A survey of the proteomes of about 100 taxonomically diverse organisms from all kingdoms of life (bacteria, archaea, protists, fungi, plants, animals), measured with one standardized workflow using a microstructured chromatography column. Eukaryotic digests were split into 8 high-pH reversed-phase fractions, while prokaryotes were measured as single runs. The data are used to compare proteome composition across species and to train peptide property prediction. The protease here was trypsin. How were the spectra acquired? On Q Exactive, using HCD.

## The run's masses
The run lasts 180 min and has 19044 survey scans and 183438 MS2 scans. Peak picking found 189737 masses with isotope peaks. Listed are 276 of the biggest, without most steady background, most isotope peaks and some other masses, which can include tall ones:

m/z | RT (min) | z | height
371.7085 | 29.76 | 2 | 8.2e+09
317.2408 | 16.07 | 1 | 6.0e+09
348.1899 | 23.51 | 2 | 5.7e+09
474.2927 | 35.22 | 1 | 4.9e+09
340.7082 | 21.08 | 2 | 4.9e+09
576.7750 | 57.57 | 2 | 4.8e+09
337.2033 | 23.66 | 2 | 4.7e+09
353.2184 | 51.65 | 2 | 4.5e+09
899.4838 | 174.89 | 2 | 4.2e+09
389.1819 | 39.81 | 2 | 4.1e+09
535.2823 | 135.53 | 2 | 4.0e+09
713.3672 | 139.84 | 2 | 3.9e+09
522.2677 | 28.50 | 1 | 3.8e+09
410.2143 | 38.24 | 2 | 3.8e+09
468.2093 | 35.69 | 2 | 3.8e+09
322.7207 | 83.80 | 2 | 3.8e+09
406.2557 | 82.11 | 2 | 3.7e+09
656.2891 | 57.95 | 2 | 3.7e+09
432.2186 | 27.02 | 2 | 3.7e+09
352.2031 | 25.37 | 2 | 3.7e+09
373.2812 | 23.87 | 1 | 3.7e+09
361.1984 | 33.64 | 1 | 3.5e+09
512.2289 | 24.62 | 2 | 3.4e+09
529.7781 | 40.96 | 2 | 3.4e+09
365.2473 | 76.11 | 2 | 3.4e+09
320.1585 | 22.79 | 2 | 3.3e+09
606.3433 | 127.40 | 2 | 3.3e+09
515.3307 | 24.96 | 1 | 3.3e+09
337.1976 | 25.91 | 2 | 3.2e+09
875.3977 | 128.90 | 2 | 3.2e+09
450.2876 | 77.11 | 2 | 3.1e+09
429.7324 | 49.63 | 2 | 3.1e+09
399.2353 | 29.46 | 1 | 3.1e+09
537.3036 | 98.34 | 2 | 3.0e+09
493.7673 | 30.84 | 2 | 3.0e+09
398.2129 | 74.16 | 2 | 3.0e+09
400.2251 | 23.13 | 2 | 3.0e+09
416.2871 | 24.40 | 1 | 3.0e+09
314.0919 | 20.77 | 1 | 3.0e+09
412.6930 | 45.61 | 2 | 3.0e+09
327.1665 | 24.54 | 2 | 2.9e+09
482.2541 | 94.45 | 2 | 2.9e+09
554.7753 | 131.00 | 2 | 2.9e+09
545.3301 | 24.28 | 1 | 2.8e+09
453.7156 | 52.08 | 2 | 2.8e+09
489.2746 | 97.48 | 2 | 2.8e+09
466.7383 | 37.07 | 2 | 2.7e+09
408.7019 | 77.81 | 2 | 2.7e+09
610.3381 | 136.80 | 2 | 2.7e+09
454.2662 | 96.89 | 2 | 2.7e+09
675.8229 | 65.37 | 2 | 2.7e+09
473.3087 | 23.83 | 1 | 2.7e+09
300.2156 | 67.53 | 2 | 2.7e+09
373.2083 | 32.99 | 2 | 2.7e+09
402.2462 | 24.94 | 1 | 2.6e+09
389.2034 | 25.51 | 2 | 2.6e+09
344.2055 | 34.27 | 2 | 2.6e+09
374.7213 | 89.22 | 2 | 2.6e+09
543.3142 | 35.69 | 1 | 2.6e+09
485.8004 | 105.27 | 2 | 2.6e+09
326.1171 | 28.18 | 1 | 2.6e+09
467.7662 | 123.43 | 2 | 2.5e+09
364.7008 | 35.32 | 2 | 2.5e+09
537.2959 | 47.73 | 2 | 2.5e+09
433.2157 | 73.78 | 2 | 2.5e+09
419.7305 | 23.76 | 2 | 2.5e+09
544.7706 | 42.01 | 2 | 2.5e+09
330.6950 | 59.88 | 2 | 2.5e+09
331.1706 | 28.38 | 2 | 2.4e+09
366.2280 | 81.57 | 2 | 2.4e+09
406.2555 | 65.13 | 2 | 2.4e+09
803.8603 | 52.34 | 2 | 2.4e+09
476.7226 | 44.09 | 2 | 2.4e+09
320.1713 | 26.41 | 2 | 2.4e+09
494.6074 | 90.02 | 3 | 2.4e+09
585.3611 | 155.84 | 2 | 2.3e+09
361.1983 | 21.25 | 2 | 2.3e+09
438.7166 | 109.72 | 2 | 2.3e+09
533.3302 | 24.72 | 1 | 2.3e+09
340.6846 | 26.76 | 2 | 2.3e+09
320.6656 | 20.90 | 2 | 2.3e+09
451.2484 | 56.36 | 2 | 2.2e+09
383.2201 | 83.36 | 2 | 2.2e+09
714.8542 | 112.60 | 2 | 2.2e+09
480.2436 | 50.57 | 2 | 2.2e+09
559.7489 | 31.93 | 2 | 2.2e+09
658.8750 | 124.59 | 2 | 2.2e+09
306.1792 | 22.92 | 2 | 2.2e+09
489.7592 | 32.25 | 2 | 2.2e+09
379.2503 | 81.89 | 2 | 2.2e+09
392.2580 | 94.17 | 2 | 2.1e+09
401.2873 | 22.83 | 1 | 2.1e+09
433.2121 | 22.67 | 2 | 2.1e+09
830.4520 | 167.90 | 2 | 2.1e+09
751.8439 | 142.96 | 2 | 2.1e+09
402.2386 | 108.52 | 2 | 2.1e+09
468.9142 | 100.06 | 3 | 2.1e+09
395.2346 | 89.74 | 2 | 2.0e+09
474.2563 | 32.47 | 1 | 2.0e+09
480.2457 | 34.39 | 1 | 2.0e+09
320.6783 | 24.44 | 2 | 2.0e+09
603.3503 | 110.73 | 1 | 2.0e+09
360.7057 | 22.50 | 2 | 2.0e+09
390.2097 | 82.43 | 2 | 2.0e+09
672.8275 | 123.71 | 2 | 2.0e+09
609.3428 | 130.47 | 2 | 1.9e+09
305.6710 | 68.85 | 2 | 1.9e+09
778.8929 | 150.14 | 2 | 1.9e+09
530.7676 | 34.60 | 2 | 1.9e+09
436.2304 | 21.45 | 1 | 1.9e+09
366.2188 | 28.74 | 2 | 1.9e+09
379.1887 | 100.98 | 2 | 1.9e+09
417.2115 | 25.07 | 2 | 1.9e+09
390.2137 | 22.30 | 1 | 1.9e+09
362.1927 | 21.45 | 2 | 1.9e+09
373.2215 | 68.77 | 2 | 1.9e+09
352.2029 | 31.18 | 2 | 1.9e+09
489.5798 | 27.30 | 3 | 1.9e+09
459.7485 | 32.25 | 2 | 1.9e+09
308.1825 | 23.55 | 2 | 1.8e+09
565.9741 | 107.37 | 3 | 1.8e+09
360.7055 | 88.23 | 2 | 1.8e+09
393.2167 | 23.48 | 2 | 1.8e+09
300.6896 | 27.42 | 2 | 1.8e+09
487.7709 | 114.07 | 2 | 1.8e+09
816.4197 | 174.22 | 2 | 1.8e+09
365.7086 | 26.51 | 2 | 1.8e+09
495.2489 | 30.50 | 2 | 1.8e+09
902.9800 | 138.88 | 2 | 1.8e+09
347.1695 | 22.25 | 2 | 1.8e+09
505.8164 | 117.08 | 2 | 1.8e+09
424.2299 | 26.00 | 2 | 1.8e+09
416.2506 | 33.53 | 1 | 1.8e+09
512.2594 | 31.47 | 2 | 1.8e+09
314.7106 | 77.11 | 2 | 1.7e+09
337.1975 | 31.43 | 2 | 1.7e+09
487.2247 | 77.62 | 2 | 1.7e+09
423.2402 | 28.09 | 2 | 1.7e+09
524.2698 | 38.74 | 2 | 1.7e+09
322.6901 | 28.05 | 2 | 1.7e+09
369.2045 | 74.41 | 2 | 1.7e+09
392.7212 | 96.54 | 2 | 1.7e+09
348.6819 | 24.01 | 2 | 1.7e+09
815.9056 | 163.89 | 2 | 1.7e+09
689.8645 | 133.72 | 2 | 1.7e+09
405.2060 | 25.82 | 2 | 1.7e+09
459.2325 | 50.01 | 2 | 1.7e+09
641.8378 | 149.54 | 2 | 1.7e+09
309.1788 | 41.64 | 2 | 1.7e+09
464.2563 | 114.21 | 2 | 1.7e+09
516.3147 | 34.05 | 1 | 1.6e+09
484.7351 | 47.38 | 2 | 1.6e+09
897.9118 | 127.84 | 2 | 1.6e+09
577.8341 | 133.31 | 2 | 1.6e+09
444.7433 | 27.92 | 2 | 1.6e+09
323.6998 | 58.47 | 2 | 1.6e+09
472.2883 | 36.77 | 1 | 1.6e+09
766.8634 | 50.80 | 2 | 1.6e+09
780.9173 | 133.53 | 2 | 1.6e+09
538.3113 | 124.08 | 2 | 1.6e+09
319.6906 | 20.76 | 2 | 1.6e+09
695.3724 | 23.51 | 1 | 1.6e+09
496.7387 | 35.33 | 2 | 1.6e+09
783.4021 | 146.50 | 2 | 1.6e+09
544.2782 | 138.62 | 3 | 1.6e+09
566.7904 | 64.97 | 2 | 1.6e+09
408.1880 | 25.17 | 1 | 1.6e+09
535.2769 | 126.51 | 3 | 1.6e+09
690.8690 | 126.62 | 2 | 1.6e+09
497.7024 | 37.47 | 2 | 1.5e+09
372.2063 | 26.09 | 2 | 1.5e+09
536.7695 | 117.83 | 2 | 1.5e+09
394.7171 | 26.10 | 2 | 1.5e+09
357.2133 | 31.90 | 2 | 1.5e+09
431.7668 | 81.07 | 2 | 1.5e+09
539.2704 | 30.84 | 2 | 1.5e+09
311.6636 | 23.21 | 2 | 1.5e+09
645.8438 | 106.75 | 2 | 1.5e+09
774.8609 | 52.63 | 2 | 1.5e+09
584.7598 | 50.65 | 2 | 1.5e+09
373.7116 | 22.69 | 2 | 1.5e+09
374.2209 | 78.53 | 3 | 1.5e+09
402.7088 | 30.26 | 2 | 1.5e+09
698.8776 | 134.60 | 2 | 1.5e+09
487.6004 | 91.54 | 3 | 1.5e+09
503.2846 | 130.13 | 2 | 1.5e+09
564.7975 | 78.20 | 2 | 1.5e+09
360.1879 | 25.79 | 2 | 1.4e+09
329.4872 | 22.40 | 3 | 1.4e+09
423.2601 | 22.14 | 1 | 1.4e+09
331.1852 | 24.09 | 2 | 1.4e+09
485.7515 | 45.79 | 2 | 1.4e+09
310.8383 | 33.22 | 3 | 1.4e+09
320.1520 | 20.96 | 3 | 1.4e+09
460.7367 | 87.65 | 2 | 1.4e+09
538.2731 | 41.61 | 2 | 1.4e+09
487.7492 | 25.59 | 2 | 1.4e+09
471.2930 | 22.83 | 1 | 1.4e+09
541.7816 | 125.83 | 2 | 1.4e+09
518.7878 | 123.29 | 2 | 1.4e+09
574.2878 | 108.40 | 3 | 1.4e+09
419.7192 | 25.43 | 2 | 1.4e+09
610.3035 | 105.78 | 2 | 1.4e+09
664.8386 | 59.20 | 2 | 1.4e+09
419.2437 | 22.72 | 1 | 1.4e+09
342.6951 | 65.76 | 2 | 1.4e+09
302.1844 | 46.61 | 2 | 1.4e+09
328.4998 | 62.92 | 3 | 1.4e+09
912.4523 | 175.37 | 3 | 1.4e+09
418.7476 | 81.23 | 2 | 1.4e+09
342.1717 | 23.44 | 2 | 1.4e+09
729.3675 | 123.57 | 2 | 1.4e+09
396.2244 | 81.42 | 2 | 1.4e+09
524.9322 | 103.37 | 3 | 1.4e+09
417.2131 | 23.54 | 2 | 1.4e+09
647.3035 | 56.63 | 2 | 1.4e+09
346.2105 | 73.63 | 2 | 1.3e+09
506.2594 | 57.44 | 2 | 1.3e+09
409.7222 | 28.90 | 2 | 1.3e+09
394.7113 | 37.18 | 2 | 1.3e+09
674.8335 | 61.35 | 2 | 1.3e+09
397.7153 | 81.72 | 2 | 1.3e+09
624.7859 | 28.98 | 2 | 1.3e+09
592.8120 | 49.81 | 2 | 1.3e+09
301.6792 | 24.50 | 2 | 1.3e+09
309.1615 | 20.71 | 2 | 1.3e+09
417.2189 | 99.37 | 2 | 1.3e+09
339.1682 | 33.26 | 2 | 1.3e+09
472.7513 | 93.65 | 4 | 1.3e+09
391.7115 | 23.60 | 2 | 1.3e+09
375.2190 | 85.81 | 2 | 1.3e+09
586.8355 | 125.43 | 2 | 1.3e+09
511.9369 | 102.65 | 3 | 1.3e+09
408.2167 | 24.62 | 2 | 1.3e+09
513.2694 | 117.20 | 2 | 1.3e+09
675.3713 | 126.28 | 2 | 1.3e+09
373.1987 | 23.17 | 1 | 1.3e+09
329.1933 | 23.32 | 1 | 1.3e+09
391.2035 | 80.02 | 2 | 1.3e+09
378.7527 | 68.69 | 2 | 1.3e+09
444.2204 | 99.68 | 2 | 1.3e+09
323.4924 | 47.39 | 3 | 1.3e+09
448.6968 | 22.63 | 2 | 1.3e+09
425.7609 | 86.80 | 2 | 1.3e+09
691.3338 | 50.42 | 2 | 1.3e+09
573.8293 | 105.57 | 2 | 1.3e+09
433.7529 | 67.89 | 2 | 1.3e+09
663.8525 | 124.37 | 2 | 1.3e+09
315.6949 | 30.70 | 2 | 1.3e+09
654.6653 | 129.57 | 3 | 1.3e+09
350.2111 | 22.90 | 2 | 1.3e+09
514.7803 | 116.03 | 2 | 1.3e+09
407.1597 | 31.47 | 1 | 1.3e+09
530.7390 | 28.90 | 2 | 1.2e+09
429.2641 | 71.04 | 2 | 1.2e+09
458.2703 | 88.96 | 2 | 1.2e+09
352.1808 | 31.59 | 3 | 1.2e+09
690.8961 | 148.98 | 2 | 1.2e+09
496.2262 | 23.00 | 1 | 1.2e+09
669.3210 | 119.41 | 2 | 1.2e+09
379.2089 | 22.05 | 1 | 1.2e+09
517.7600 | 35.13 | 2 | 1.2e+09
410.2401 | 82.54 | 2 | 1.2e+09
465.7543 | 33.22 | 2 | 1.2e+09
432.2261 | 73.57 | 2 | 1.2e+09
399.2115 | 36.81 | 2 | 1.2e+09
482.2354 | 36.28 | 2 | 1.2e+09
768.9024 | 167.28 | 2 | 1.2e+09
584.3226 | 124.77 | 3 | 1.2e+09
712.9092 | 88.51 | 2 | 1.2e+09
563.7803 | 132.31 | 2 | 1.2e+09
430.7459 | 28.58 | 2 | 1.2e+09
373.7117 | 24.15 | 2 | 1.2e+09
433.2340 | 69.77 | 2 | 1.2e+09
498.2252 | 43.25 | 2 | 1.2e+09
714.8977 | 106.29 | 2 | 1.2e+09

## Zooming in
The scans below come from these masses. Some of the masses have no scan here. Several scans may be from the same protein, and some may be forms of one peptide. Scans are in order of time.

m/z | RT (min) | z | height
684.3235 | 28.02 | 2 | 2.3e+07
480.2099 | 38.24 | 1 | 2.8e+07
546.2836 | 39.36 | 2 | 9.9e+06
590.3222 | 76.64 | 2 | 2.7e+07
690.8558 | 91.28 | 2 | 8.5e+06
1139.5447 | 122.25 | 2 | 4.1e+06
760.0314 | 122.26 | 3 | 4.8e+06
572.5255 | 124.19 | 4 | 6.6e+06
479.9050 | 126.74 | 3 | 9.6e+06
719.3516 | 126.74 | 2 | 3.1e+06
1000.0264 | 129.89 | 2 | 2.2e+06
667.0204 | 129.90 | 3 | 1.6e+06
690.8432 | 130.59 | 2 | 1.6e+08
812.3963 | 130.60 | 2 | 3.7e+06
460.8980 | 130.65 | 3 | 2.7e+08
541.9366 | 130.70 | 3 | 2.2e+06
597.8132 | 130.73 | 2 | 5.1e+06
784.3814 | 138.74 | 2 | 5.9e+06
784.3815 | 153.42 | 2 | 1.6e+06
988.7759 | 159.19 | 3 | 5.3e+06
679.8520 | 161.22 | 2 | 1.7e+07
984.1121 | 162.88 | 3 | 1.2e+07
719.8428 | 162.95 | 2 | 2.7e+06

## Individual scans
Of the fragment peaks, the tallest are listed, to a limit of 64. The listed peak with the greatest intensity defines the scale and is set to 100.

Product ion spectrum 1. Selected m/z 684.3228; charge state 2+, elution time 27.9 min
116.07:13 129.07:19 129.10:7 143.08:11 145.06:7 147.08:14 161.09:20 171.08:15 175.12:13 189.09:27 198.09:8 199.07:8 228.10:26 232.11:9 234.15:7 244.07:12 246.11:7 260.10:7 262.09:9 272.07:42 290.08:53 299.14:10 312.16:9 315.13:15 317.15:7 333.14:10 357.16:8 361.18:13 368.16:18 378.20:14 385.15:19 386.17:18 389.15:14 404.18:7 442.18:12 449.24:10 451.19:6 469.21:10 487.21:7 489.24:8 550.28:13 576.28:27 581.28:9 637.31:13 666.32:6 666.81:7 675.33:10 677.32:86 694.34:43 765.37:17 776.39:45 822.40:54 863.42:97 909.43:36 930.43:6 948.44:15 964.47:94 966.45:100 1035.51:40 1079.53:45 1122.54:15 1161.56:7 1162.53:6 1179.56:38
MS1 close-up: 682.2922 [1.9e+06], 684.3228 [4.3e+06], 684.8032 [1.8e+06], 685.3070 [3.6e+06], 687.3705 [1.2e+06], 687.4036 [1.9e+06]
Peptide call: STGSATSVTSQGER
P(correct): 99%
From: CEP170 C-terminal domain-containing protein (RCJMB04_16f17, Q5ZJQ9)
Annotation: 175.12 -> y1, 361.18 -> y3, 489.24 -> y4, 576.28 -> y5, 677.32 -> y6, 776.39 -> y7, 863.42 -> y8, 964.47 -> y9, 1035.51 -> y10, 1122.54 -> y11, 1179.56 -> y12, 189.09 -> b2, 333.14 -> b4, 404.18 -> b5, 1161.56 -> y12-H2O, 1162.53 -> y12-NH3, 581.28 -> y12-H2O 2+, 171.08 -> b2-H2O, 228.10 -> b3-H2O, 315.13 -> b4-H2O, 386.17 -> b5-H2O, 487.21 -> b6-H2O, 161.09 -> a2, 675.33 -> precursor-H2O 2+, 145.06 -> int(GS), 299.14 -> int(TSQ-H2O), 317.15 -> int(TSQ)

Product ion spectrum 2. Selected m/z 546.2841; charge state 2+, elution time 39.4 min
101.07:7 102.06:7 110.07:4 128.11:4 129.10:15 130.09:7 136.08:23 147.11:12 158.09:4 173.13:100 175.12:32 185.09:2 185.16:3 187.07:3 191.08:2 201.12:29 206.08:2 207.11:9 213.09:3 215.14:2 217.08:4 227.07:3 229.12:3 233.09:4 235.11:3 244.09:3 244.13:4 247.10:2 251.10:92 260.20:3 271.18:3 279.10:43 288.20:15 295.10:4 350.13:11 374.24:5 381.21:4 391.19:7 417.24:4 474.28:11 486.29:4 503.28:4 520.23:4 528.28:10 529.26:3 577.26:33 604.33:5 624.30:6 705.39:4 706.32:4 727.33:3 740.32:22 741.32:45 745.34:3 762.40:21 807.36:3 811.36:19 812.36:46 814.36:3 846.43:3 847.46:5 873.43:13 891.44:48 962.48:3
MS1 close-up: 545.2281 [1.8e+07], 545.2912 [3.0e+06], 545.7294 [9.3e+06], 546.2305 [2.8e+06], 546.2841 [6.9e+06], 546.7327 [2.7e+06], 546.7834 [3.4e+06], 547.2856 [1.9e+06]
Peptide call: TVEGTTENIK
P(correct): 99%
From: Cytochrome b-c1 complex subunit 1, mitochondrial (UQCRC1, A0A8V1A3B4)
Annotation: 147.11 -> y1, 260.20 -> y2, 374.24 -> y3, 503.28 -> y4, 604.33 -> y5, 762.40 -> y7, 891.44 -> y8, 201.12 -> b2, 129.10 -> y1-H2O, 130.09 -> y1-NH3, 873.43 -> y8-H2O, 814.36 -> b8-H2O, 173.13 -> a2, 102.06 -> E immonium

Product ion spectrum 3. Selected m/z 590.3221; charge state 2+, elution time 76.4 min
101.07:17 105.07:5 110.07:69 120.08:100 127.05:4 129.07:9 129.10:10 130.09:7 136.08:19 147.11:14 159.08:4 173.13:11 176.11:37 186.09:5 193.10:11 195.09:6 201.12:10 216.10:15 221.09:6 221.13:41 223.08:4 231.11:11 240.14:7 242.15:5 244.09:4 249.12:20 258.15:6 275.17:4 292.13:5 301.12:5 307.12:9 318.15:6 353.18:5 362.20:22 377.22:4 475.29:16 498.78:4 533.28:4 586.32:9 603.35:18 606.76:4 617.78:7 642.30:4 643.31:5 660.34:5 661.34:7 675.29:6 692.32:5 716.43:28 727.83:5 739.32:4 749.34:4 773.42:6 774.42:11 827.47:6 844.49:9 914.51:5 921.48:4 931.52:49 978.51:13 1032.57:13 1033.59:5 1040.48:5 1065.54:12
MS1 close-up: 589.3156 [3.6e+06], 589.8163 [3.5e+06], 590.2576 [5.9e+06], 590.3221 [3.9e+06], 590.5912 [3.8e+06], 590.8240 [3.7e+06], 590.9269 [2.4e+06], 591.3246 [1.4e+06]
Peptide call: FTSQLQLSQK
P(correct): 99%
From: CEP170 C-terminal domain-containing protein (RCJMB04_16f17, Q5ZJQ9)
Annotation: 147.11 -> y1, 275.17 -> y2, 362.20 -> y3, 475.29 -> y4, 603.35 -> y5, 716.43 -> y6, 844.49 -> y7, 931.52 -> y8, 1032.57 -> y9, 249.12 -> b2, 129.10 -> y1-H2O, 130.09 -> y1-NH3, 258.15 -> y2-NH3, 586.32 -> y5-NH3, 827.47 -> y7-NH3, 231.11 -> b2-H2O, 318.15 -> b3-H2O, 221.13 -> a2, 173.13 -> int(LS-CO), 201.12 -> int(LS), 216.10 -> int(SQ), 242.15 -> int(QL), 101.07 -> Q immonium, 120.08 -> F immonium

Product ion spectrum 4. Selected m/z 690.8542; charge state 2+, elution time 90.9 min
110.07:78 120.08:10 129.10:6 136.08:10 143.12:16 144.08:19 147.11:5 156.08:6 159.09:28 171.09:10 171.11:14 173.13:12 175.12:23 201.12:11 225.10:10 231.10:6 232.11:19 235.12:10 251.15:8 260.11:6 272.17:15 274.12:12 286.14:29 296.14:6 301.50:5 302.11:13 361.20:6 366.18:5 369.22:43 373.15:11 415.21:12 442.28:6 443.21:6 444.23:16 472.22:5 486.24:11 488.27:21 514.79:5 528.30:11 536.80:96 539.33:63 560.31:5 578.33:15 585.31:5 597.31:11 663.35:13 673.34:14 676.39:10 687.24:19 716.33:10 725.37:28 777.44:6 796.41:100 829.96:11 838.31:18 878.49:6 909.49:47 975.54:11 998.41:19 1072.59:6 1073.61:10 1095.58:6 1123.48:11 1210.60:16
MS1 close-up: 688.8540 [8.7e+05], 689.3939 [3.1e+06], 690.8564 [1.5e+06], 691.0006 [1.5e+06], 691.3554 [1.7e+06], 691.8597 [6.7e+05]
Peptide call: VADWLAQNNPPR
P(correct): 99%
From: CEP170 C-terminal domain-containing protein (RCJMB04_16f17, Q5ZJQ9)
Annotation: 175.12 -> y1, 272.17 -> y2, 369.22 -> y3, 597.31 -> y5, 725.37 -> y6, 796.41 -> y7, 909.49 -> y8, 1095.58 -> y9, 1210.60 -> y10, 171.11 -> b2, 286.14 -> b3, 472.22 -> b4, 585.31 -> b5, 143.12 -> a2, 444.23 -> a4, 373.15 -> int(ADW), 486.24 -> int(ADWL), 159.09 -> W immonium

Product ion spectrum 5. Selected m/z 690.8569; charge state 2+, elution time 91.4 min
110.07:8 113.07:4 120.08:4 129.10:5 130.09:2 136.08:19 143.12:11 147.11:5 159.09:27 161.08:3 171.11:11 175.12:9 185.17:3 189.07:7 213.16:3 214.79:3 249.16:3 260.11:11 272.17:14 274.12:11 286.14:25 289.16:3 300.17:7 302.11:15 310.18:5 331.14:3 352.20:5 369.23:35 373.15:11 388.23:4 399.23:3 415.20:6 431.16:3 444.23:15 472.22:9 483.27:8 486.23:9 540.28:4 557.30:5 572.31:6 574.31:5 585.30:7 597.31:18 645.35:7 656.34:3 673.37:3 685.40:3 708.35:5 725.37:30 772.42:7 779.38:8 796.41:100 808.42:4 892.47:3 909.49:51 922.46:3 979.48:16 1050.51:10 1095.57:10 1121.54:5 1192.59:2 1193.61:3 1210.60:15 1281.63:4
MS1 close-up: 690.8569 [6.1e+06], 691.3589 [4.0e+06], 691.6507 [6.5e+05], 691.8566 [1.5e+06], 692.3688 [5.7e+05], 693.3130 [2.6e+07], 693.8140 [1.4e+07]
The same precursor as scan 4. The peaks in common include scan 4's y2, y3, y5, y6, y7, y8, y9 and y10.
Peptide call: VADWLAQNNPPR
P(correct): 99%
From: CEP170 C-terminal domain-containing protein (RCJMB04_16f17, Q5ZJQ9)
Annotation: 175.12 -> y1, 272.17 -> y2, 369.23 -> y3, 483.27 -> y4, 597.31 -> y5, 725.37 -> y6, 796.41 -> y7, 909.49 -> y8, 1095.57 -> y9, 1210.60 -> y10, 1281.63 -> y11, 171.11 -> b2, 286.14 -> b3, 472.22 -> b4, 585.30 -> b5, 656.34 -> b6, 352.20 -> y3-NH3, 708.35 -> y6-NH3, 779.38 -> y7-NH3, 892.47 -> y8-NH3, 1192.59 -> y10-H2O, 143.12 -> a2, 444.23 -> a4, 274.12 -> int(DW-CO), 300.17 -> int(WL), 302.11 -> int(DW), 373.15 -> int(ADW), 415.20 -> int(DWL), 486.23 -> int(ADWL), 159.09 -> W immonium, 1193.61 -> y10-H2O isotope
Further peaks fit a co-eluting peptide: GMAAAGNYAWVNR (2+), giving 189.07 -> b2, 260.11 -> b3, 289.16 -> y2, 331.14 -> b4, 388.23 -> y3, 574.31 -> y4, 645.35 -> y5, 922.46 -> y7, 979.48 -> y8, 1050.51 -> y9, 1121.54 -> y10

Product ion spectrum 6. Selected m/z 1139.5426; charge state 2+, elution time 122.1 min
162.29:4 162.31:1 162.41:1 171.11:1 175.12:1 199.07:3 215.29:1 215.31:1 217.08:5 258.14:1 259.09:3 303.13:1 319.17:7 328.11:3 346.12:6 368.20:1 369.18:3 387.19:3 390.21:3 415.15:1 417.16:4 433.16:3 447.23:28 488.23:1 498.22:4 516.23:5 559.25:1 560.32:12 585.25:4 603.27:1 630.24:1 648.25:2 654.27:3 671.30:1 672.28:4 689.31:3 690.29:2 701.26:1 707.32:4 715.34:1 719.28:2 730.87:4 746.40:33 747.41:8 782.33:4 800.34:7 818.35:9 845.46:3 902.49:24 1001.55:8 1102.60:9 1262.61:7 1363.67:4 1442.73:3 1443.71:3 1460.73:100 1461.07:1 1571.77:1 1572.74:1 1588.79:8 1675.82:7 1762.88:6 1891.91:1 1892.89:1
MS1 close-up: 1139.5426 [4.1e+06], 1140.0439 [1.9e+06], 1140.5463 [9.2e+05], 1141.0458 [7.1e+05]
Peptide call: VASEESSQPTC[+57.0215]TVGVWIGAGSR
P(correct): 99%
From: Cytochrome b-c1 complex subunit 1, mitochondrial (UQCRC1, A0A8V1A3B4)
Annotation: 175.12 -> y1, 319.17 -> y3, 390.21 -> y4, 447.23 -> y5, 560.32 -> y6, 746.40 -> y7, 845.46 -> y8, 902.49 -> y9, 1001.55 -> y10, 1102.60 -> y11, 1262.61 -> y12, 1363.67 -> y13, 1460.73 -> y14, 730.87 -> y14 2+, 1588.79 -> y15, 1675.82 -> y16, 1762.88 -> y17, 1891.91 -> y18, 171.11 -> b2, 258.14 -> b3, 387.19 -> b4, 516.23 -> b5, 603.27 -> b6, 690.29 -> b7, 818.35 -> b8, 1442.73 -> y14-H2O, 1443.71 -> y14-NH3, 1571.77 -> y15-NH3, 369.18 -> b4-H2O, 498.22 -> b5-H2O, 585.25 -> b6-H2O, 672.28 -> b7-H2O, 800.34 -> b8-H2O, 488.23 -> a5, 199.07 -> int(SE-H2O), 217.08 -> int(SE), 259.09 -> int(EE), 303.13 -> int(SSQ), 328.11 -> int(SEE-H2O), 346.12 -> int(SEE), 417.16 -> int(ASEE), 433.16 -> int(SEES), 559.25 -> int(PTC[+57.0215]TV)

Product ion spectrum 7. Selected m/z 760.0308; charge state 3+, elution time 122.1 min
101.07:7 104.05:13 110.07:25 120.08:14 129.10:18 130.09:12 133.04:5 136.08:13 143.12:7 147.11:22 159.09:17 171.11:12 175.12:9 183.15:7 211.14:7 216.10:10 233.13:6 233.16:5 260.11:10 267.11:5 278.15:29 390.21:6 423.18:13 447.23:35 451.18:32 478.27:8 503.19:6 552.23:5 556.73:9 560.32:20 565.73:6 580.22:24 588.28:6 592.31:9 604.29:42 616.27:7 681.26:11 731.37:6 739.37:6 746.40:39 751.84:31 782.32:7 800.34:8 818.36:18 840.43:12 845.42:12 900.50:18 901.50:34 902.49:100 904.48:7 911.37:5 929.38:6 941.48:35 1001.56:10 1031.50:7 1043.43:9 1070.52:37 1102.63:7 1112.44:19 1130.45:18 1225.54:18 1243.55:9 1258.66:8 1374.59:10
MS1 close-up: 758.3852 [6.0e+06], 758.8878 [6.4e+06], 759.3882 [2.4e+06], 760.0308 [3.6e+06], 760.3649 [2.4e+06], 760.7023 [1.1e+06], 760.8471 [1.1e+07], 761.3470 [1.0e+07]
Same neutral mass as scan 6, at another charge and at about the same time. Shared peaks include scan 6's b8, y1, y4, y5, y6, y7, y9 and y10.
Peptide call: VASEESSQPTC[+57.0215]TVGVWIGAGSR
P(correct): 90%
From: Cytochrome b-c1 complex subunit 1, mitochondrial (UQCRC1, A0A8V1A3B4)
Annotation: 175.12 -> y1, 390.21 -> y4, 447.23 -> y5, 560.32 -> y6, 746.40 -> y7, 902.49 -> y9, 1001.56 -> y10, 171.11 -> b2, 818.36 -> b8, 800.34 -> b8-H2O, 143.12 -> a2, 216.10 -> int(AGS), 616.27 -> int(PTC[+57.0215]TVG), 101.07 -> Q immonium, 133.04 -> C(cam) immonium, 159.09 -> W immonium

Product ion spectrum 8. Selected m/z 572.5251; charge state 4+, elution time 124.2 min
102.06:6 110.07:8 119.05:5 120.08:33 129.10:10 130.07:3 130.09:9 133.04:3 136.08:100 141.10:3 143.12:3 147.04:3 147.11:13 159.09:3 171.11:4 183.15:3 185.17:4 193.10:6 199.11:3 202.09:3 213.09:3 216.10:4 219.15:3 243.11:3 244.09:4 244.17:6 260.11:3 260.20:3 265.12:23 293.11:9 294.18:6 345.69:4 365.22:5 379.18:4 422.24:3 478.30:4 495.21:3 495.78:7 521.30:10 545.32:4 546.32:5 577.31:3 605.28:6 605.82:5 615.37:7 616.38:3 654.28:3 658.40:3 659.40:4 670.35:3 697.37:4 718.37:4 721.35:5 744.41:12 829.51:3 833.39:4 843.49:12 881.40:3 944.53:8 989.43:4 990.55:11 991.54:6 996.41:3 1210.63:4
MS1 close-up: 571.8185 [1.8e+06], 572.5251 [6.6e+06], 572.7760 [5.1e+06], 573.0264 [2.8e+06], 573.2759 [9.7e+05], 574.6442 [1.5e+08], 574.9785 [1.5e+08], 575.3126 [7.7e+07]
Peptide call: YENEK[+57.0215]NNGAGYFVEHLAFK
P(correct): 65%
Competing matches: YENE[+57.0215]KNNGAGYFVEHLAFK [5%]
The peaks do not settle the modification site.
From: Cytochrome b-c1 complex subunit 1, mitochondrial (UQCRC1, A0A8V1A3B4), if the peptide is right
Annotation for the first candidate: 147.11 -> y1, 294.18 -> y2, 365.22 -> y3, 478.30 -> y4, 615.37 -> y5, 744.41 -> y6, 843.49 -> y7, 422.24 -> y7 2+, 990.55 -> y8, 495.78 -> y8 2+, 577.31 -> y9 2+, 1210.63 -> y10, 605.82 -> y10 2+, 293.11 -> b2, 129.10 -> y1-H2O, 130.09 -> y1-NH3, 718.37 -> y13-NH3 2+, 265.12 -> a2, 216.10 -> int(EN-CO), 243.11 -> int(NGA), 244.09 -> int(EN), 102.06 -> E immonium, 110.07 -> H immonium, 120.08 -> F immonium, 136.08 -> Y immonium

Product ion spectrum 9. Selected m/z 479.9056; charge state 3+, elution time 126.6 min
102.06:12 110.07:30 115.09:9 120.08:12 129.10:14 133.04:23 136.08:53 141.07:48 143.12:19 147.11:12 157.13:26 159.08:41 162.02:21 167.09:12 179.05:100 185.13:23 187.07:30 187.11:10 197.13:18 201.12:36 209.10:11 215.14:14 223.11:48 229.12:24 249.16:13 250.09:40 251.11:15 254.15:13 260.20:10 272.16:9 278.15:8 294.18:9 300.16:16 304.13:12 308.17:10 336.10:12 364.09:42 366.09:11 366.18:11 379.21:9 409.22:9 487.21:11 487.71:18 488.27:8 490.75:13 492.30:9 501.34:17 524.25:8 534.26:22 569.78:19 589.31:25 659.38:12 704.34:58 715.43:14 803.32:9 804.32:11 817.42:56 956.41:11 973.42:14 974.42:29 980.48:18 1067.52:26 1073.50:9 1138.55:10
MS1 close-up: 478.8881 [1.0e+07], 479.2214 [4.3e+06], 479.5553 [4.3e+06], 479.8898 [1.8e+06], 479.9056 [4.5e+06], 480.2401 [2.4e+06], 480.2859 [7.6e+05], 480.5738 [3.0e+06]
Peptide call: ADLASYIDTH[+57.0215]FK
P(correct): 90%
From: Cytochrome b-c1 complex subunit 1, mitochondrial (UQCRC1, A0A8V1A3B4)
Annotation: 147.11 -> y1, 294.18 -> y2, 488.27 -> y3, 589.31 -> y4, 704.34 -> y5, 817.42 -> y6, 409.22 -> y6 2+, 980.48 -> y7, 490.75 -> y7 2+, 1067.52 -> y8, 534.26 -> y8 2+, 1138.55 -> y9, 569.78 -> y9 2+, 187.07 -> b2, 300.16 -> b3, 129.10 -> y1-H2O, 159.08 -> a2, 272.16 -> a3, 524.25 -> int(IDTH[+57.0215]), 110.07 -> H immonium, 120.08 -> F immonium, 136.08 -> Y immonium

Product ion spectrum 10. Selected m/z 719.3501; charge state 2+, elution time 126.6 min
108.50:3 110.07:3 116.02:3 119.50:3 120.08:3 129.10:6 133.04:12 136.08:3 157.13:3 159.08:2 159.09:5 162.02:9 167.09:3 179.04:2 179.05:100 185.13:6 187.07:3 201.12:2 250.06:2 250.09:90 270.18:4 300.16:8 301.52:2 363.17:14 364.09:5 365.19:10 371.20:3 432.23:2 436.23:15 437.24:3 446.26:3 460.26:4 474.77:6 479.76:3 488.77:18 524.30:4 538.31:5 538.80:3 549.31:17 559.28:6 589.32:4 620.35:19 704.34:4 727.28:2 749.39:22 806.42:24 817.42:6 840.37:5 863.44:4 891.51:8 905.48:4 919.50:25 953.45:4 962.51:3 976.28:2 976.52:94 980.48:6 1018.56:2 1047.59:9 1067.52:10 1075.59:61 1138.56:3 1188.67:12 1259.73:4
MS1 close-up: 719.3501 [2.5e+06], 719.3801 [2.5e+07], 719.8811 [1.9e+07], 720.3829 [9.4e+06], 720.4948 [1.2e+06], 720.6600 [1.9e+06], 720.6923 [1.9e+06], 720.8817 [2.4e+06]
Peptide call: ADLASYIDTH[+57.0215]FK
P(correct): 40%
From: Cytochrome b-c1 complex subunit 1, mitochondrial (UQCRC1, A0A8V1A3B4), if the peptide is right
Annotation: 589.32 -> y4, 704.34 -> y5, 817.42 -> y6, 980.48 -> y7, 1067.52 -> y8, 1138.56 -> y9, 187.07 -> b2, 300.16 -> b3, 371.20 -> b4, 129.10 -> y1-H2O, 159.08 -> a2, 110.07 -> H immonium, 120.08 -> F immonium, 136.08 -> Y immonium

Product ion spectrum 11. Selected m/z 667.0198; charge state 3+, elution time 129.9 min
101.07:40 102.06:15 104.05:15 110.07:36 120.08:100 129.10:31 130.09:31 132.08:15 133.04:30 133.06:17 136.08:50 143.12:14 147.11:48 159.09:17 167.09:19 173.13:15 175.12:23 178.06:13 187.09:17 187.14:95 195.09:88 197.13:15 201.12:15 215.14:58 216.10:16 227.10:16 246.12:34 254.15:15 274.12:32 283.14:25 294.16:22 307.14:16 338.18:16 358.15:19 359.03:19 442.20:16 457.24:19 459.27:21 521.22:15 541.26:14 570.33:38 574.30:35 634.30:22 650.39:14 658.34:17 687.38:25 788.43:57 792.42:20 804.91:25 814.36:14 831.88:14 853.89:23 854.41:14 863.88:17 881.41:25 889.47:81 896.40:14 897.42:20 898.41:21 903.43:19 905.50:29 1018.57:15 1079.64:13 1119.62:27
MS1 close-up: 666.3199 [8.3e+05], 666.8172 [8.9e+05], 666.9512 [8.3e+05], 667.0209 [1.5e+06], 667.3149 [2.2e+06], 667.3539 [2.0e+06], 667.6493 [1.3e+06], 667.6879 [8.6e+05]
Peptide call: TLQNIPETNVTTLDNGLR
P(correct): 99%
From: Cytochrome b-c1 complex subunit 1, mitochondrial (UQCRC1, A0A8V1A3B4)
Annotation: 175.12 -> y1, 459.27 -> y4, 574.30 -> y5, 687.38 -> y6, 788.43 -> y7, 889.47 -> y8, 215.14 -> b2, 457.24 -> b4, 570.33 -> b5, 658.34 -> y12-NH3 2+, 197.13 -> b2-H2O, 187.14 -> a2, 442.20 -> int(PETN), 541.26 -> int(PETNV), 101.07 -> Q immonium, 102.06 -> E immonium

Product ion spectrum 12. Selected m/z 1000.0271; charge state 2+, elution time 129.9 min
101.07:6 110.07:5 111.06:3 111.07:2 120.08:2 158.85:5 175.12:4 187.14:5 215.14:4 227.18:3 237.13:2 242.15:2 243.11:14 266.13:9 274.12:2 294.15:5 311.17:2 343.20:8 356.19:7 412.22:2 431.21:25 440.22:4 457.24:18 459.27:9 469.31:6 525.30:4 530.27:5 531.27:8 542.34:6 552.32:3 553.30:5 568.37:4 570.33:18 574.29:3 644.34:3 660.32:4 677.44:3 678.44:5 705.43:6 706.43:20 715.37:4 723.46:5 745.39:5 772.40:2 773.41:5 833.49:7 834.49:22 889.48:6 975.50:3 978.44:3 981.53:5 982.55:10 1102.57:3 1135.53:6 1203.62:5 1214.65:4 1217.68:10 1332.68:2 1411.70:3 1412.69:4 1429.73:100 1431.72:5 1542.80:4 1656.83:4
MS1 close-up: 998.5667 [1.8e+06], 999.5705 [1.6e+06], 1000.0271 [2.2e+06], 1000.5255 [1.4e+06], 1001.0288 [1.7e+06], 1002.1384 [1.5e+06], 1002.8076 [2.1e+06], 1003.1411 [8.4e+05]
Same neutral mass as scan 11, in a different charge state and at about the same time. Shared peaks include that scan's b2, b4, b5, y1, y4, y5 and y8.
Peptide call: TLQNIPETNVTTLDNGLR
P(correct): 99%
From: Cytochrome b-c1 complex subunit 1, mitochondrial (UQCRC1, A0A8V1A3B4)
Annotation: 175.12 -> y1, 459.27 -> y4, 574.29 -> y5, 889.48 -> y8, 1102.57 -> y10, 1203.62 -> y11, 1332.68 -> y12, 1429.73 -> y13, 715.37 -> y13 2+, 1542.80 -> y14, 1656.83 -> y15, 215.14 -> b2, 343.20 -> b3, 457.24 -> b4, 570.33 -> b5, 1411.70 -> y13-H2O, 1412.69 -> y13-NH3, 440.22 -> b4-NH3, 552.32 -> b5-H2O, 553.30 -> b5-NH3, 187.14 -> a2, 242.15 -> int(LQ), 243.11 -> int(QN), 356.19 -> int(LQN), 101.07 -> Q immonium

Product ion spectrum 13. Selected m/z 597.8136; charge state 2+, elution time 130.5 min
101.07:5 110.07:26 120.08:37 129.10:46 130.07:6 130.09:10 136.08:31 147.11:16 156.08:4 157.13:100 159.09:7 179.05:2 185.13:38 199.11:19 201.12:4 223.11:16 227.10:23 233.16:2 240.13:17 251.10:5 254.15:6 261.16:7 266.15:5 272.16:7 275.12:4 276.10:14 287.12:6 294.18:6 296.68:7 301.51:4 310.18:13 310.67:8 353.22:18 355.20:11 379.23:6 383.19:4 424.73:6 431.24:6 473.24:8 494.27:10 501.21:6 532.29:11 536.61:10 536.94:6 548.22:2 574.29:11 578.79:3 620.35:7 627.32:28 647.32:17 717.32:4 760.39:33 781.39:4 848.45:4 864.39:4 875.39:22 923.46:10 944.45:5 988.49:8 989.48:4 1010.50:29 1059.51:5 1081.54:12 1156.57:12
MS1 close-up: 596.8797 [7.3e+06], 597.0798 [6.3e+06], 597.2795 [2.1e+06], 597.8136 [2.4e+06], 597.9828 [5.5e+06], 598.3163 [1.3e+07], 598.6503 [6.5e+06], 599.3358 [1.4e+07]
Peptide call: LASYIDTHFK
P(correct): 99%
From: Cytochrome b-c1 complex subunit 1, mitochondrial (UQCRC1, A0A8V1A3B4)
Annotation: 147.11 -> y1, 294.18 -> y2, 431.24 -> y3, 532.29 -> y4, 647.32 -> y5, 923.46 -> y7, 1010.50 -> y8, 1081.54 -> y9, 185.13 -> b2, 272.16 -> b3, 129.10 -> y1-H2O, 130.09 -> y1-NH3, 254.15 -> b3-H2O, 157.13 -> a2, 223.11 -> int(SY-CO), 251.10 -> int(SY), 501.21 -> int(DTHF), 110.07 -> H immonium, 120.08 -> F immonium, 136.08 -> Y immonium

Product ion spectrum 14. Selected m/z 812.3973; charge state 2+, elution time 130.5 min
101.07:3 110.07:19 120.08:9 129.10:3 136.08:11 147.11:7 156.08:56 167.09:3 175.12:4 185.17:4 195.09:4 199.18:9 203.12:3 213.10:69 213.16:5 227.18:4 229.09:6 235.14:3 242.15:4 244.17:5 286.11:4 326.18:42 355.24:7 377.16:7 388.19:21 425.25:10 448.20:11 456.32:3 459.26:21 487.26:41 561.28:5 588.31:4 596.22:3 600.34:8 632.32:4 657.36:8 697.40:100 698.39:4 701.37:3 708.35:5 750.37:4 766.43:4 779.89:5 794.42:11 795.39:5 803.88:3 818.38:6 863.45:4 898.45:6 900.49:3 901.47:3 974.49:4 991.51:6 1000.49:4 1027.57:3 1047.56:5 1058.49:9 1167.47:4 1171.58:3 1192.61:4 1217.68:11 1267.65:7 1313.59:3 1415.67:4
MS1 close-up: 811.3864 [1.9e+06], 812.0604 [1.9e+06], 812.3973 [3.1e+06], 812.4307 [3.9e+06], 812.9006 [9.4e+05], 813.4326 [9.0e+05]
Peptide call: NNGAGYFVEH[+57.0215]LAFK
P(correct): 30%
Competing matches: NNGAGYFVE[+57.0215]HLAFK [5%]
The peaks do not settle the modification site.
From: Cytochrome b-c1 complex subunit 1, mitochondrial (UQCRC1, A0A8V1A3B4), if the peptide is right
Annotation for the first candidate: 147.11 -> y1, 1047.56 -> y8, 1267.65 -> y10, 229.09 -> b2, 286.11 -> b3, 129.10 -> y1-H2O, 1192.61 -> y9-H2O, 1313.59 -> b12-NH3, 803.88 -> precursor-NH3 2+, 110.07 -> H immonium, 120.08 -> F immonium, 136.08 -> Y immonium

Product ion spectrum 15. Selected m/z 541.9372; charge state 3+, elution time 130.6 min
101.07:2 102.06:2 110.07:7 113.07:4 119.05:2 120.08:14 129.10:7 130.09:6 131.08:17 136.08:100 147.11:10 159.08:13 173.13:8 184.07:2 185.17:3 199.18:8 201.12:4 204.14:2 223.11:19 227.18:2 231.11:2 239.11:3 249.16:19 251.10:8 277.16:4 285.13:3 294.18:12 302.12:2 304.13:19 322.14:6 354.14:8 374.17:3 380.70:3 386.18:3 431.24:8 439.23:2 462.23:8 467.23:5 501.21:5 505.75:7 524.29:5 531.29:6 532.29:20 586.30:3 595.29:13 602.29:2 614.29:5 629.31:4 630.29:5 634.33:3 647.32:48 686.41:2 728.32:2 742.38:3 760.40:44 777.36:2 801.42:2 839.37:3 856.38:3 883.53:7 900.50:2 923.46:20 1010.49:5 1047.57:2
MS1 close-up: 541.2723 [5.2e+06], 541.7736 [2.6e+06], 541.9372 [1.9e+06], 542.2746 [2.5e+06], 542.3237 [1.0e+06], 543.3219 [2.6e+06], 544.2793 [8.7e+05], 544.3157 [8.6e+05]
Peptide call: NNGAGYFVEH[+57.0215]LAFK
P(correct): 60%
Competing matches: NNGAGYFVE[+57.0215]HLAFK [15%]
The peaks do not settle the modification site.
From: Cytochrome b-c1 complex subunit 1, mitochondrial (UQCRC1, A0A8V1A3B4), if the peptide is right
Annotation for the first candidate: 147.11 -> y1, 294.18 -> y2, 801.42 -> y6, 900.50 -> y7, 1047.57 -> y8, 524.29 -> y8 2+, 634.33 -> y10 2+, 630.29 -> b11 2+, 129.10 -> y1-H2O, 130.09 -> y1-NH3, 277.16 -> y2-NH3, 467.23 -> int(GYFV), 102.06 -> E immonium, 110.07 -> H immonium, 120.08 -> F immonium, 136.08 -> Y immonium

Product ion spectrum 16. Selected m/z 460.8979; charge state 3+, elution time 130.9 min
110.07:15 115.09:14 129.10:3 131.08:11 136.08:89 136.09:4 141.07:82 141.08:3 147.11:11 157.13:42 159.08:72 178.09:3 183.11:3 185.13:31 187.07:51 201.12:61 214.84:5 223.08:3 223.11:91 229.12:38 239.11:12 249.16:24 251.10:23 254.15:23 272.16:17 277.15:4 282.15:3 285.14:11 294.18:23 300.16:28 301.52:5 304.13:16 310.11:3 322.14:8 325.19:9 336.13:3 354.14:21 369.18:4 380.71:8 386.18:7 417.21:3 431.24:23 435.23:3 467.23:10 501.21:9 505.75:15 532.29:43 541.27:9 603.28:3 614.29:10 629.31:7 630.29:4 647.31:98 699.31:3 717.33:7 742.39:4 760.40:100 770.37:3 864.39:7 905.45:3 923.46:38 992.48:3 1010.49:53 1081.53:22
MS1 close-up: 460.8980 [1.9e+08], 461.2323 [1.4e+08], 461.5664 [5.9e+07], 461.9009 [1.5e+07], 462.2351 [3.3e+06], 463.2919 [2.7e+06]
Against scan 9, this peptide measures about 57.02 Da lighter. Shared peaks include scan 9's b2, b3, y1 and y2. Shifted by that mass, divided by the ion's charge: that scan's y3 to 431.24, y4 to 532.29, y5 to 647.31, y6 to 760.40, y6 2+ to 380.71.
Peptide call: ADLASYIDTHFK
P(correct): 99%
From: Cytochrome b-c1 complex subunit 1, mitochondrial (UQCRC1, A0A8V1A3B4)
Annotation: 147.11 -> y1, 294.18 -> y2, 431.24 -> y3, 532.29 -> y4, 647.31 -> y5, 760.40 -> y6, 380.71 -> y6 2+, 923.46 -> y7, 1010.49 -> y8, 505.75 -> y8 2+, 1081.53 -> y9, 541.27 -> y9 2+, 187.07 -> b2, 300.16 -> b3, 129.10 -> y1-H2O, 277.15 -> y2-NH3, 629.31 -> y5-H2O, 630.29 -> y5-NH3, 742.39 -> y6-H2O, 905.45 -> y7-H2O, 992.48 -> y8-H2O, 282.15 -> b3-H2O, 603.28 -> b6-H2O, 159.08 -> a2, 272.16 -> a3, 157.13 -> int(LA-CO), 185.13 -> int(LA), 201.12 -> int(DL-CO), 223.11 -> int(SY-CO), 229.12 -> int(DL), 239.11 -> int(TH), 251.10 -> int(SY), 285.14 -> int(HF), 304.13 -> int(ASY-H2O), 322.14 -> int(ASY), 336.13 -> int(DTH-H2O), 354.14 -> int(DTH), 386.18 -> int(THF), 435.23 -> int(LASY), 467.23 -> int(IDTH), 501.21 -> int(DTHF), 110.07 -> H immonium, 136.08 -> Y immonium

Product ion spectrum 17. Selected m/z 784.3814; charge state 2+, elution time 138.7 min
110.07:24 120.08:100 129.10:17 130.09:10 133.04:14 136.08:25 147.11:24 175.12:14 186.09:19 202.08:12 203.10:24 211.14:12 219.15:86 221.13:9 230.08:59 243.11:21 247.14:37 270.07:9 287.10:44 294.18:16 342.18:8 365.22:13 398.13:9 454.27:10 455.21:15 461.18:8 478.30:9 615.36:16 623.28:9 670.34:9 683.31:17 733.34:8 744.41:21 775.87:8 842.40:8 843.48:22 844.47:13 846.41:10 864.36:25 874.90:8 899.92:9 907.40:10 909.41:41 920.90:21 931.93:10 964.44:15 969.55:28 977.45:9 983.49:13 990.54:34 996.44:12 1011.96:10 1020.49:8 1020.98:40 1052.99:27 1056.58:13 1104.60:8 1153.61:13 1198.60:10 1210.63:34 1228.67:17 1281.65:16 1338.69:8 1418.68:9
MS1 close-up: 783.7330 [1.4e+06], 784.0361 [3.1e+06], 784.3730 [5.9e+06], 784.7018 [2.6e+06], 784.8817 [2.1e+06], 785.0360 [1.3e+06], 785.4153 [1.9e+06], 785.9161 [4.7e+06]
Peptide call: NN[+0.9840]GAGYFVEHLAFK
P(correct): 95%
From: Cytochrome b-c1 complex subunit 1, mitochondrial (UQCRC1, A0A8V1A3B4)
Annotation: 147.11 -> y1, 294.18 -> y2, 365.22 -> y3, 478.30 -> y4, 615.36 -> y5, 744.41 -> y6, 843.48 -> y7, 990.54 -> y8, 1153.61 -> y9, 1210.63 -> y10, 1338.69 -> y12, 230.08 -> b2, 287.10 -> b3, 129.10 -> y1-H2O, 130.09 -> y1-NH3, 270.07 -> b3-NH3, 398.13 -> b5-NH3, 202.08 -> a2, 775.87 -> precursor-NH3 2+, 186.09 -> int(GAG), 219.15 -> int(FV-CO), 247.14 -> int(FV), 110.07 -> H immonium, 120.08 -> F immonium, 136.08 -> Y immonium

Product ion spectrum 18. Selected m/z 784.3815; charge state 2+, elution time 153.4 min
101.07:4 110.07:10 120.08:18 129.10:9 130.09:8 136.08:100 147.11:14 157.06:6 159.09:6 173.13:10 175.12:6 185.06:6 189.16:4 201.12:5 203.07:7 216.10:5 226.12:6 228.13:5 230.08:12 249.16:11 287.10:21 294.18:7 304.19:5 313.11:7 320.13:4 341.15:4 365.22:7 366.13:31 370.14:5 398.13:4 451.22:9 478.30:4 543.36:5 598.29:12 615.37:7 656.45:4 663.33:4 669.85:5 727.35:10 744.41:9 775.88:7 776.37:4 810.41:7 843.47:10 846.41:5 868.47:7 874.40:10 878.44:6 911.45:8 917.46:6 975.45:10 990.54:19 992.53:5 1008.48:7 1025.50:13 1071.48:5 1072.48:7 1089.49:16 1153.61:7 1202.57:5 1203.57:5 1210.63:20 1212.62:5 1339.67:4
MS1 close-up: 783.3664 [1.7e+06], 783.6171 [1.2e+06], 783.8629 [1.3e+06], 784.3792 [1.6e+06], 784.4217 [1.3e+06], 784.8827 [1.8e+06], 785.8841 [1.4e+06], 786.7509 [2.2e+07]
The same precursor as scan 17, but 15 min later. Shared peaks include scan 17's y3, y4, y5, y6, y7, y8, y9 and y10.
Peptide call: NN[+0.9840]GAGYFVEHLAFK
P(correct): 90%
Competing matches: N[+0.9840]NGAGYFVEHLAFK [5%]
The peaks do not settle the modification site.
From: Cytochrome b-c1 complex subunit 1, mitochondrial (UQCRC1, A0A8V1A3B4)
Annotation for the first candidate: 147.11 -> y1, 294.18 -> y2, 365.22 -> y3, 478.30 -> y4, 615.37 -> y5, 744.41 -> y6, 843.47 -> y7, 990.54 -> y8, 1153.61 -> y9, 1210.63 -> y10, 669.85 -> y12 2+, 230.08 -> b2, 287.10 -> b3, 129.10 -> y1-H2O, 130.09 -> y1-NH3, 398.13 -> b5-NH3, 110.07 -> H immonium, 120.08 -> F immonium, 136.08 -> Y immonium

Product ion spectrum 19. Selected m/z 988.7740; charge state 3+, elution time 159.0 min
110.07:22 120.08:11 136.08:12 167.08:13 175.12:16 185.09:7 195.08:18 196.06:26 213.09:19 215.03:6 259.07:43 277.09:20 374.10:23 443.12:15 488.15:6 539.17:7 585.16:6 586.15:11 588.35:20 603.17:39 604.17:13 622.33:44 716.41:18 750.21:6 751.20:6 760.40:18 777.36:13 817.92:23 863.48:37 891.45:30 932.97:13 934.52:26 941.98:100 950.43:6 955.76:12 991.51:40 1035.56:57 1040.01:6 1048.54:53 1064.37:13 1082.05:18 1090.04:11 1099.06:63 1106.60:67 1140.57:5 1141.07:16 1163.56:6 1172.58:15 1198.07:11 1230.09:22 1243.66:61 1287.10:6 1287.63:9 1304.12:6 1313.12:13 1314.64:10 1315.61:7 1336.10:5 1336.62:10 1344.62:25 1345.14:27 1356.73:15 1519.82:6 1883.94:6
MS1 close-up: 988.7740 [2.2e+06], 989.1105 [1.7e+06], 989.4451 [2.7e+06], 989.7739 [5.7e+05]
Peptide call: EM[+15.9949]DNDM[+15.9949]TNVTFDYLHATAFQGTALAR
P(correct): 99%
From: Cytochrome b-c1 complex subunit 1, mitochondrial (UQCRC1, A0A8V1A3B4)
Annotation: 175.12 -> y1, 588.35 -> y6, 716.41 -> y7, 863.48 -> y8, 934.52 -> y9, 1035.56 -> y10, 1106.60 -> y11, 1243.66 -> y12, 622.33 -> y12 2+, 1356.73 -> y13, 1519.82 -> y14, 760.40 -> y14 2+, 817.92 -> y15 2+, 891.45 -> y16 2+, 941.98 -> y17 2+, 991.51 -> y18 2+, 1048.54 -> y19 2+, 1099.06 -> y20 2+, 1172.58 -> y21 2+, 1230.09 -> y22 2+, 1287.10 -> y23 2+, 1344.62 -> y24 2+, 277.09 -> b2, 932.97 -> y17-H2O 2+, 1040.01 -> y19-NH3 2+, 1090.04 -> y20-H2O 2+, 1140.57 -> y21-CH4SO 2+, 1163.56 -> y21-H2O 2+, 1336.10 -> y24-NH3 2+, 213.09 -> b2-CH4SO, 259.07 -> b2-H2O, 374.10 -> b3-H2O, 488.15 -> b4-H2O, 603.17 -> b5-H2O, 750.21 -> b6-H2O, 751.20 -> b6-NH3, 1064.37 -> b9-H2O, 110.07 -> H immonium, 120.08 -> F immonium, 136.08 -> Y immonium, 1336.62 -> y24-NH3 2+ isotope

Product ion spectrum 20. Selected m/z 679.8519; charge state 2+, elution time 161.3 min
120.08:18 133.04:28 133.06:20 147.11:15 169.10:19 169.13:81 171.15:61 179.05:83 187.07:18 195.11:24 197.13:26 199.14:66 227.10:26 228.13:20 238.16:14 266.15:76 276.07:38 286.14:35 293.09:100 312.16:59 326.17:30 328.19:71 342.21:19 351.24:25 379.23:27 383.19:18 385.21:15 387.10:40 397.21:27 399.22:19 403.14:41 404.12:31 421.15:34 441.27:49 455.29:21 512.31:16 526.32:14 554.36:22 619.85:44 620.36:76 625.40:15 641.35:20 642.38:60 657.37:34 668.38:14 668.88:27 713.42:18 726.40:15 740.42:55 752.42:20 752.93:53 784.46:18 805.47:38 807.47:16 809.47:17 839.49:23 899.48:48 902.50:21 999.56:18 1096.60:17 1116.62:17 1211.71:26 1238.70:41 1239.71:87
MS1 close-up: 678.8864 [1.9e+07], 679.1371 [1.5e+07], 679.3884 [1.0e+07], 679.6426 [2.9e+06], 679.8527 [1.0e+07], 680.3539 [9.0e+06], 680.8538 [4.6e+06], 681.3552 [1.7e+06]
Peptide call: VVELLADVVQNC[+57.0215]
P(correct): 99%
From: Cytochrome b-c1 complex subunit 1, mitochondrial (UQCRC1, A0A8V1A3B4)
Annotation: 179.05 -> y1, 293.09 -> y2, 421.15 -> y3, 199.14 -> b2, 328.19 -> b3, 441.27 -> b4, 554.36 -> b5, 625.40 -> b6, 740.42 -> b7, 839.49 -> b8, 276.07 -> y2-NH3, 403.14 -> y3-H2O, 404.12 -> y3-NH3, 171.15 -> a2, 286.14 -> int(ADV), 385.21 -> int(ADVV), 399.22 -> int(LADV), 455.29 -> int(VELL), 133.04 -> C(cam) immonium

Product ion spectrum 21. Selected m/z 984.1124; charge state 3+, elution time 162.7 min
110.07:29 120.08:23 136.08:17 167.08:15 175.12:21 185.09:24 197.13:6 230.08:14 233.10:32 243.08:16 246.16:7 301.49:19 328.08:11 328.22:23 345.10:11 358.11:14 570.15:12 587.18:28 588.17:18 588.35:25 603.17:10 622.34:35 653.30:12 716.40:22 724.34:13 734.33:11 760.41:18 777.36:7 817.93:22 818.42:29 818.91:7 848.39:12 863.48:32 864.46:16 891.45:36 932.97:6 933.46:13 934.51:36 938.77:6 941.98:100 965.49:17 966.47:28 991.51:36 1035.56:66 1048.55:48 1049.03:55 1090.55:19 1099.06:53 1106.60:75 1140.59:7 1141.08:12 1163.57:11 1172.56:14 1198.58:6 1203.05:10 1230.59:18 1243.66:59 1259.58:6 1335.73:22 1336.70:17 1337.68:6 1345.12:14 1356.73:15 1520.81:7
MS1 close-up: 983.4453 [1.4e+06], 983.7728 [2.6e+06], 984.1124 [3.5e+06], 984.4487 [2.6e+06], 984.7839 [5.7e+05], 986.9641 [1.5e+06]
Peptide call: EMDNDM[+15.9949]TNVTFDYLHATAFQGTALAR with an M+2 precursor
P(correct): 95%
From: Cytochrome b-c1 complex subunit 1, mitochondrial (UQCRC1, A0A8V1A3B4)
Annotation: 175.12 -> y1, 246.16 -> y2, 588.35 -> y6, 716.40 -> y7, 863.48 -> y8, 934.51 -> y9, 1035.56 -> y10, 1106.60 -> y11, 1243.66 -> y12, 622.34 -> y12 2+, 1356.73 -> y13, 760.41 -> y14 2+, 817.93 -> y15 2+, 891.45 -> y16 2+, 941.98 -> y17 2+, 991.51 -> y18 2+, 1099.06 -> y20 2+, 1172.56 -> y21 2+, 932.97 -> y17-H2O 2+, 933.46 -> y17-NH3 2+, 1090.55 -> y20-NH3 2+, 1163.57 -> y21-H2O 2+, 243.08 -> b2-H2O, 358.11 -> b3-H2O, 587.18 -> b5-H2O, 588.17 -> b5-NH3, 233.10 -> a2, 230.08 -> int(DN), 345.10 -> int(DND), 110.07 -> H immonium, 120.08 -> F immonium, 136.08 -> Y immonium

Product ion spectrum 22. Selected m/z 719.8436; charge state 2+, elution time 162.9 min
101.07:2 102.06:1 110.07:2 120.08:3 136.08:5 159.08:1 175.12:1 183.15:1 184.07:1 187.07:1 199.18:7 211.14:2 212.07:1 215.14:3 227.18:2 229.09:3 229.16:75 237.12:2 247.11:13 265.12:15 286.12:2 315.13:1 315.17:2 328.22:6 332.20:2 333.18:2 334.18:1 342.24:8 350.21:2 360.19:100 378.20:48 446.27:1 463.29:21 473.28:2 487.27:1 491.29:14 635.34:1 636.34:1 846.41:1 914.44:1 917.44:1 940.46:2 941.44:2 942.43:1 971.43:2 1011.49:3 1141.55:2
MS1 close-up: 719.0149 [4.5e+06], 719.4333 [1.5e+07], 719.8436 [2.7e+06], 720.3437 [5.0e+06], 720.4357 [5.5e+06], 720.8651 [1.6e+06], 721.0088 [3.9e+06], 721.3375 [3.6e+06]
Peptide call: NNGAGYFVEHLAF
P(correct): 65%
From: Cytochrome b-c1 complex subunit 1, mitochondrial (UQCRC1, A0A8V1A3B4), if the peptide is right
Annotation: 237.12 -> y2, 350.21 -> y3, 487.27 -> y4, 229.09 -> b2, 286.12 -> b3, 332.20 -> y3-H2O, 212.07 -> b2-NH3, 102.06 -> E immonium, 110.07 -> H immonium, 120.08 -> F immonium, 136.08 -> Y immonium

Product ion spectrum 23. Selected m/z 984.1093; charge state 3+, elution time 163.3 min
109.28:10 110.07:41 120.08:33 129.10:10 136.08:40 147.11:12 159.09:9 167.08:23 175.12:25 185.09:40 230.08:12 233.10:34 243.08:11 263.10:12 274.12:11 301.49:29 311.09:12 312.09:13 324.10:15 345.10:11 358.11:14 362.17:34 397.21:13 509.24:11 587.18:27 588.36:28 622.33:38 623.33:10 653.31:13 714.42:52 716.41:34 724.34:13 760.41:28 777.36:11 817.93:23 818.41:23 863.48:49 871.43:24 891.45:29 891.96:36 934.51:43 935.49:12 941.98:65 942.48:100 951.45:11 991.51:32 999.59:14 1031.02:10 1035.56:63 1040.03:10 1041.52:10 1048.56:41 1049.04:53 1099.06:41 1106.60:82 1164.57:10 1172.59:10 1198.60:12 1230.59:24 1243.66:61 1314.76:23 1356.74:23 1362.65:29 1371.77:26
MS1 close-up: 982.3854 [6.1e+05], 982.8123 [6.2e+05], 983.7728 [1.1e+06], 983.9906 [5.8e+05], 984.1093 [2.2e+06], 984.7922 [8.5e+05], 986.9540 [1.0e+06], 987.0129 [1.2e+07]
Peptide call: EMDNDM[+15.9949]TNVTFDYLHATAFQGTALAR with an M+2 precursor
P(correct): 95%
From: Cytochrome b-c1 complex subunit 1, mitochondrial (UQCRC1, A0A8V1A3B4)
Annotation: 175.12 -> y1, 588.36 -> y6, 716.41 -> y7, 863.48 -> y8, 934.51 -> y9, 1035.56 -> y10, 1106.60 -> y11, 1243.66 -> y12, 622.33 -> y12 2+, 1356.74 -> y13, 760.41 -> y14 2+, 817.93 -> y15 2+, 891.45 -> y16 2+, 941.98 -> y17 2+, 991.51 -> y18 2+, 1099.06 -> y20 2+, 1172.59 -> y21 2+, 1040.03 -> y19-NH3 2+, 243.08 -> b2-H2O, 358.11 -> b3-H2O, 587.18 -> b5-H2O, 233.10 -> a2, 230.08 -> int(DN), 263.10 -> int(FD), 345.10 -> int(DND), 110.07 -> H immonium, 120.08 -> F immonium, 136.08 -> Y immonium, 891.96 -> y16 2+ isotope

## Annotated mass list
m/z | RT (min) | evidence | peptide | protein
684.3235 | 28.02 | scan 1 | STGSATSVTSQGER | CEP170 C-terminal domain-containing protein (Q5ZJQ9)
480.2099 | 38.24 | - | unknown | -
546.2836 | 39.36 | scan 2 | TVEGTTENIK | UQCRC1
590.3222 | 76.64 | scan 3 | FTSQLQLSQK | CEP170 C-terminal domain-containing protein (Q5ZJQ9)
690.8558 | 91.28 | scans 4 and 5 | VADWLAQNNPPR | CEP170 C-terminal domain-containing protein (Q5ZJQ9)
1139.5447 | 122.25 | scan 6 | VASEESSQPTC[+57.0215]TVGVWIGAGSR | UQCRC1
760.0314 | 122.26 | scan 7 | VASEESSQPTC[+57.0215]TVGVWIGAGSR | UQCRC1
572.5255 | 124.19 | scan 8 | YENEK[+57.0215]NNGAGYFVEHLAFK (uncertain) | UQCRC1, if the peptide is right
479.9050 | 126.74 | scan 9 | ADLASYIDTH[+57.0215]FK | UQCRC1
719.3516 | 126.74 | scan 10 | ADLASYIDTH[+57.0215]FK (only a guess) | UQCRC1, if the peptide is right
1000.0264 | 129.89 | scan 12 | TLQNIPETNVTTLDNGLR | UQCRC1
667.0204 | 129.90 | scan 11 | TLQNIPETNVTTLDNGLR | UQCRC1
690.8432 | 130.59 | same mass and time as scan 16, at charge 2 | ADLASYIDTHFK | UQCRC1
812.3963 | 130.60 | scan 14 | NNGAGYFVEH[+57.0215]LAFK (only a guess) | UQCRC1, if the peptide is right
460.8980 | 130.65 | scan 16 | ADLASYIDTHFK | UQCRC1
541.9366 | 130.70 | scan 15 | NNGAGYFVEH[+57.0215]LAFK (uncertain) | UQCRC1, if the peptide is right
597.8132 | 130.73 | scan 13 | LASYIDTHFK | UQCRC1
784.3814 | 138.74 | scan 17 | NN[+0.9840]GAGYFVEHLAFK | UQCRC1
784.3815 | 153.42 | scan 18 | NN[+0.9840]GAGYFVEHLAFK (site uncertain) | UQCRC1
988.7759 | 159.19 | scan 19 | EM[+15.9949]DNDM[+15.9949]TNVTFDYLHATAFQGTALAR | UQCRC1
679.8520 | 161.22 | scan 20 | VVELLADVVQNC[+57.0215] | UQCRC1
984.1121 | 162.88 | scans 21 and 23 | EMDNDM[+15.9949]TNVTFDYLHATAFQGTALAR with an M+2 precursor | UQCRC1
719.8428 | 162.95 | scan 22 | NNGAGYFVEHLAF (uncertain) | UQCRC1, if the peptide is right

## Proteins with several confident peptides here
- Scans 1, 3, 4 and 5: 3 peptides of CEP170 C-terminal domain-containing protein (RCJMB04_16f17, Q5ZJQ9). These scans cover residues 13-22, 231-242 and 587-600 of its 1178 residues.
- Scans 2, 6, 7, 9, 11, 12, 13, 16, 17, 18, 19, 20, 21 and 23: 8 peptides of Cytochrome b-c1 complex subunit 1, mitochondrial (UQCRC1, A0A8V1A3B4). These scans cover residues 68-107, 113-126, 170-181, 201-236 and 241-252 of its 507 residues. Scans 8, 10, 14, 15 and 22 may belong here too.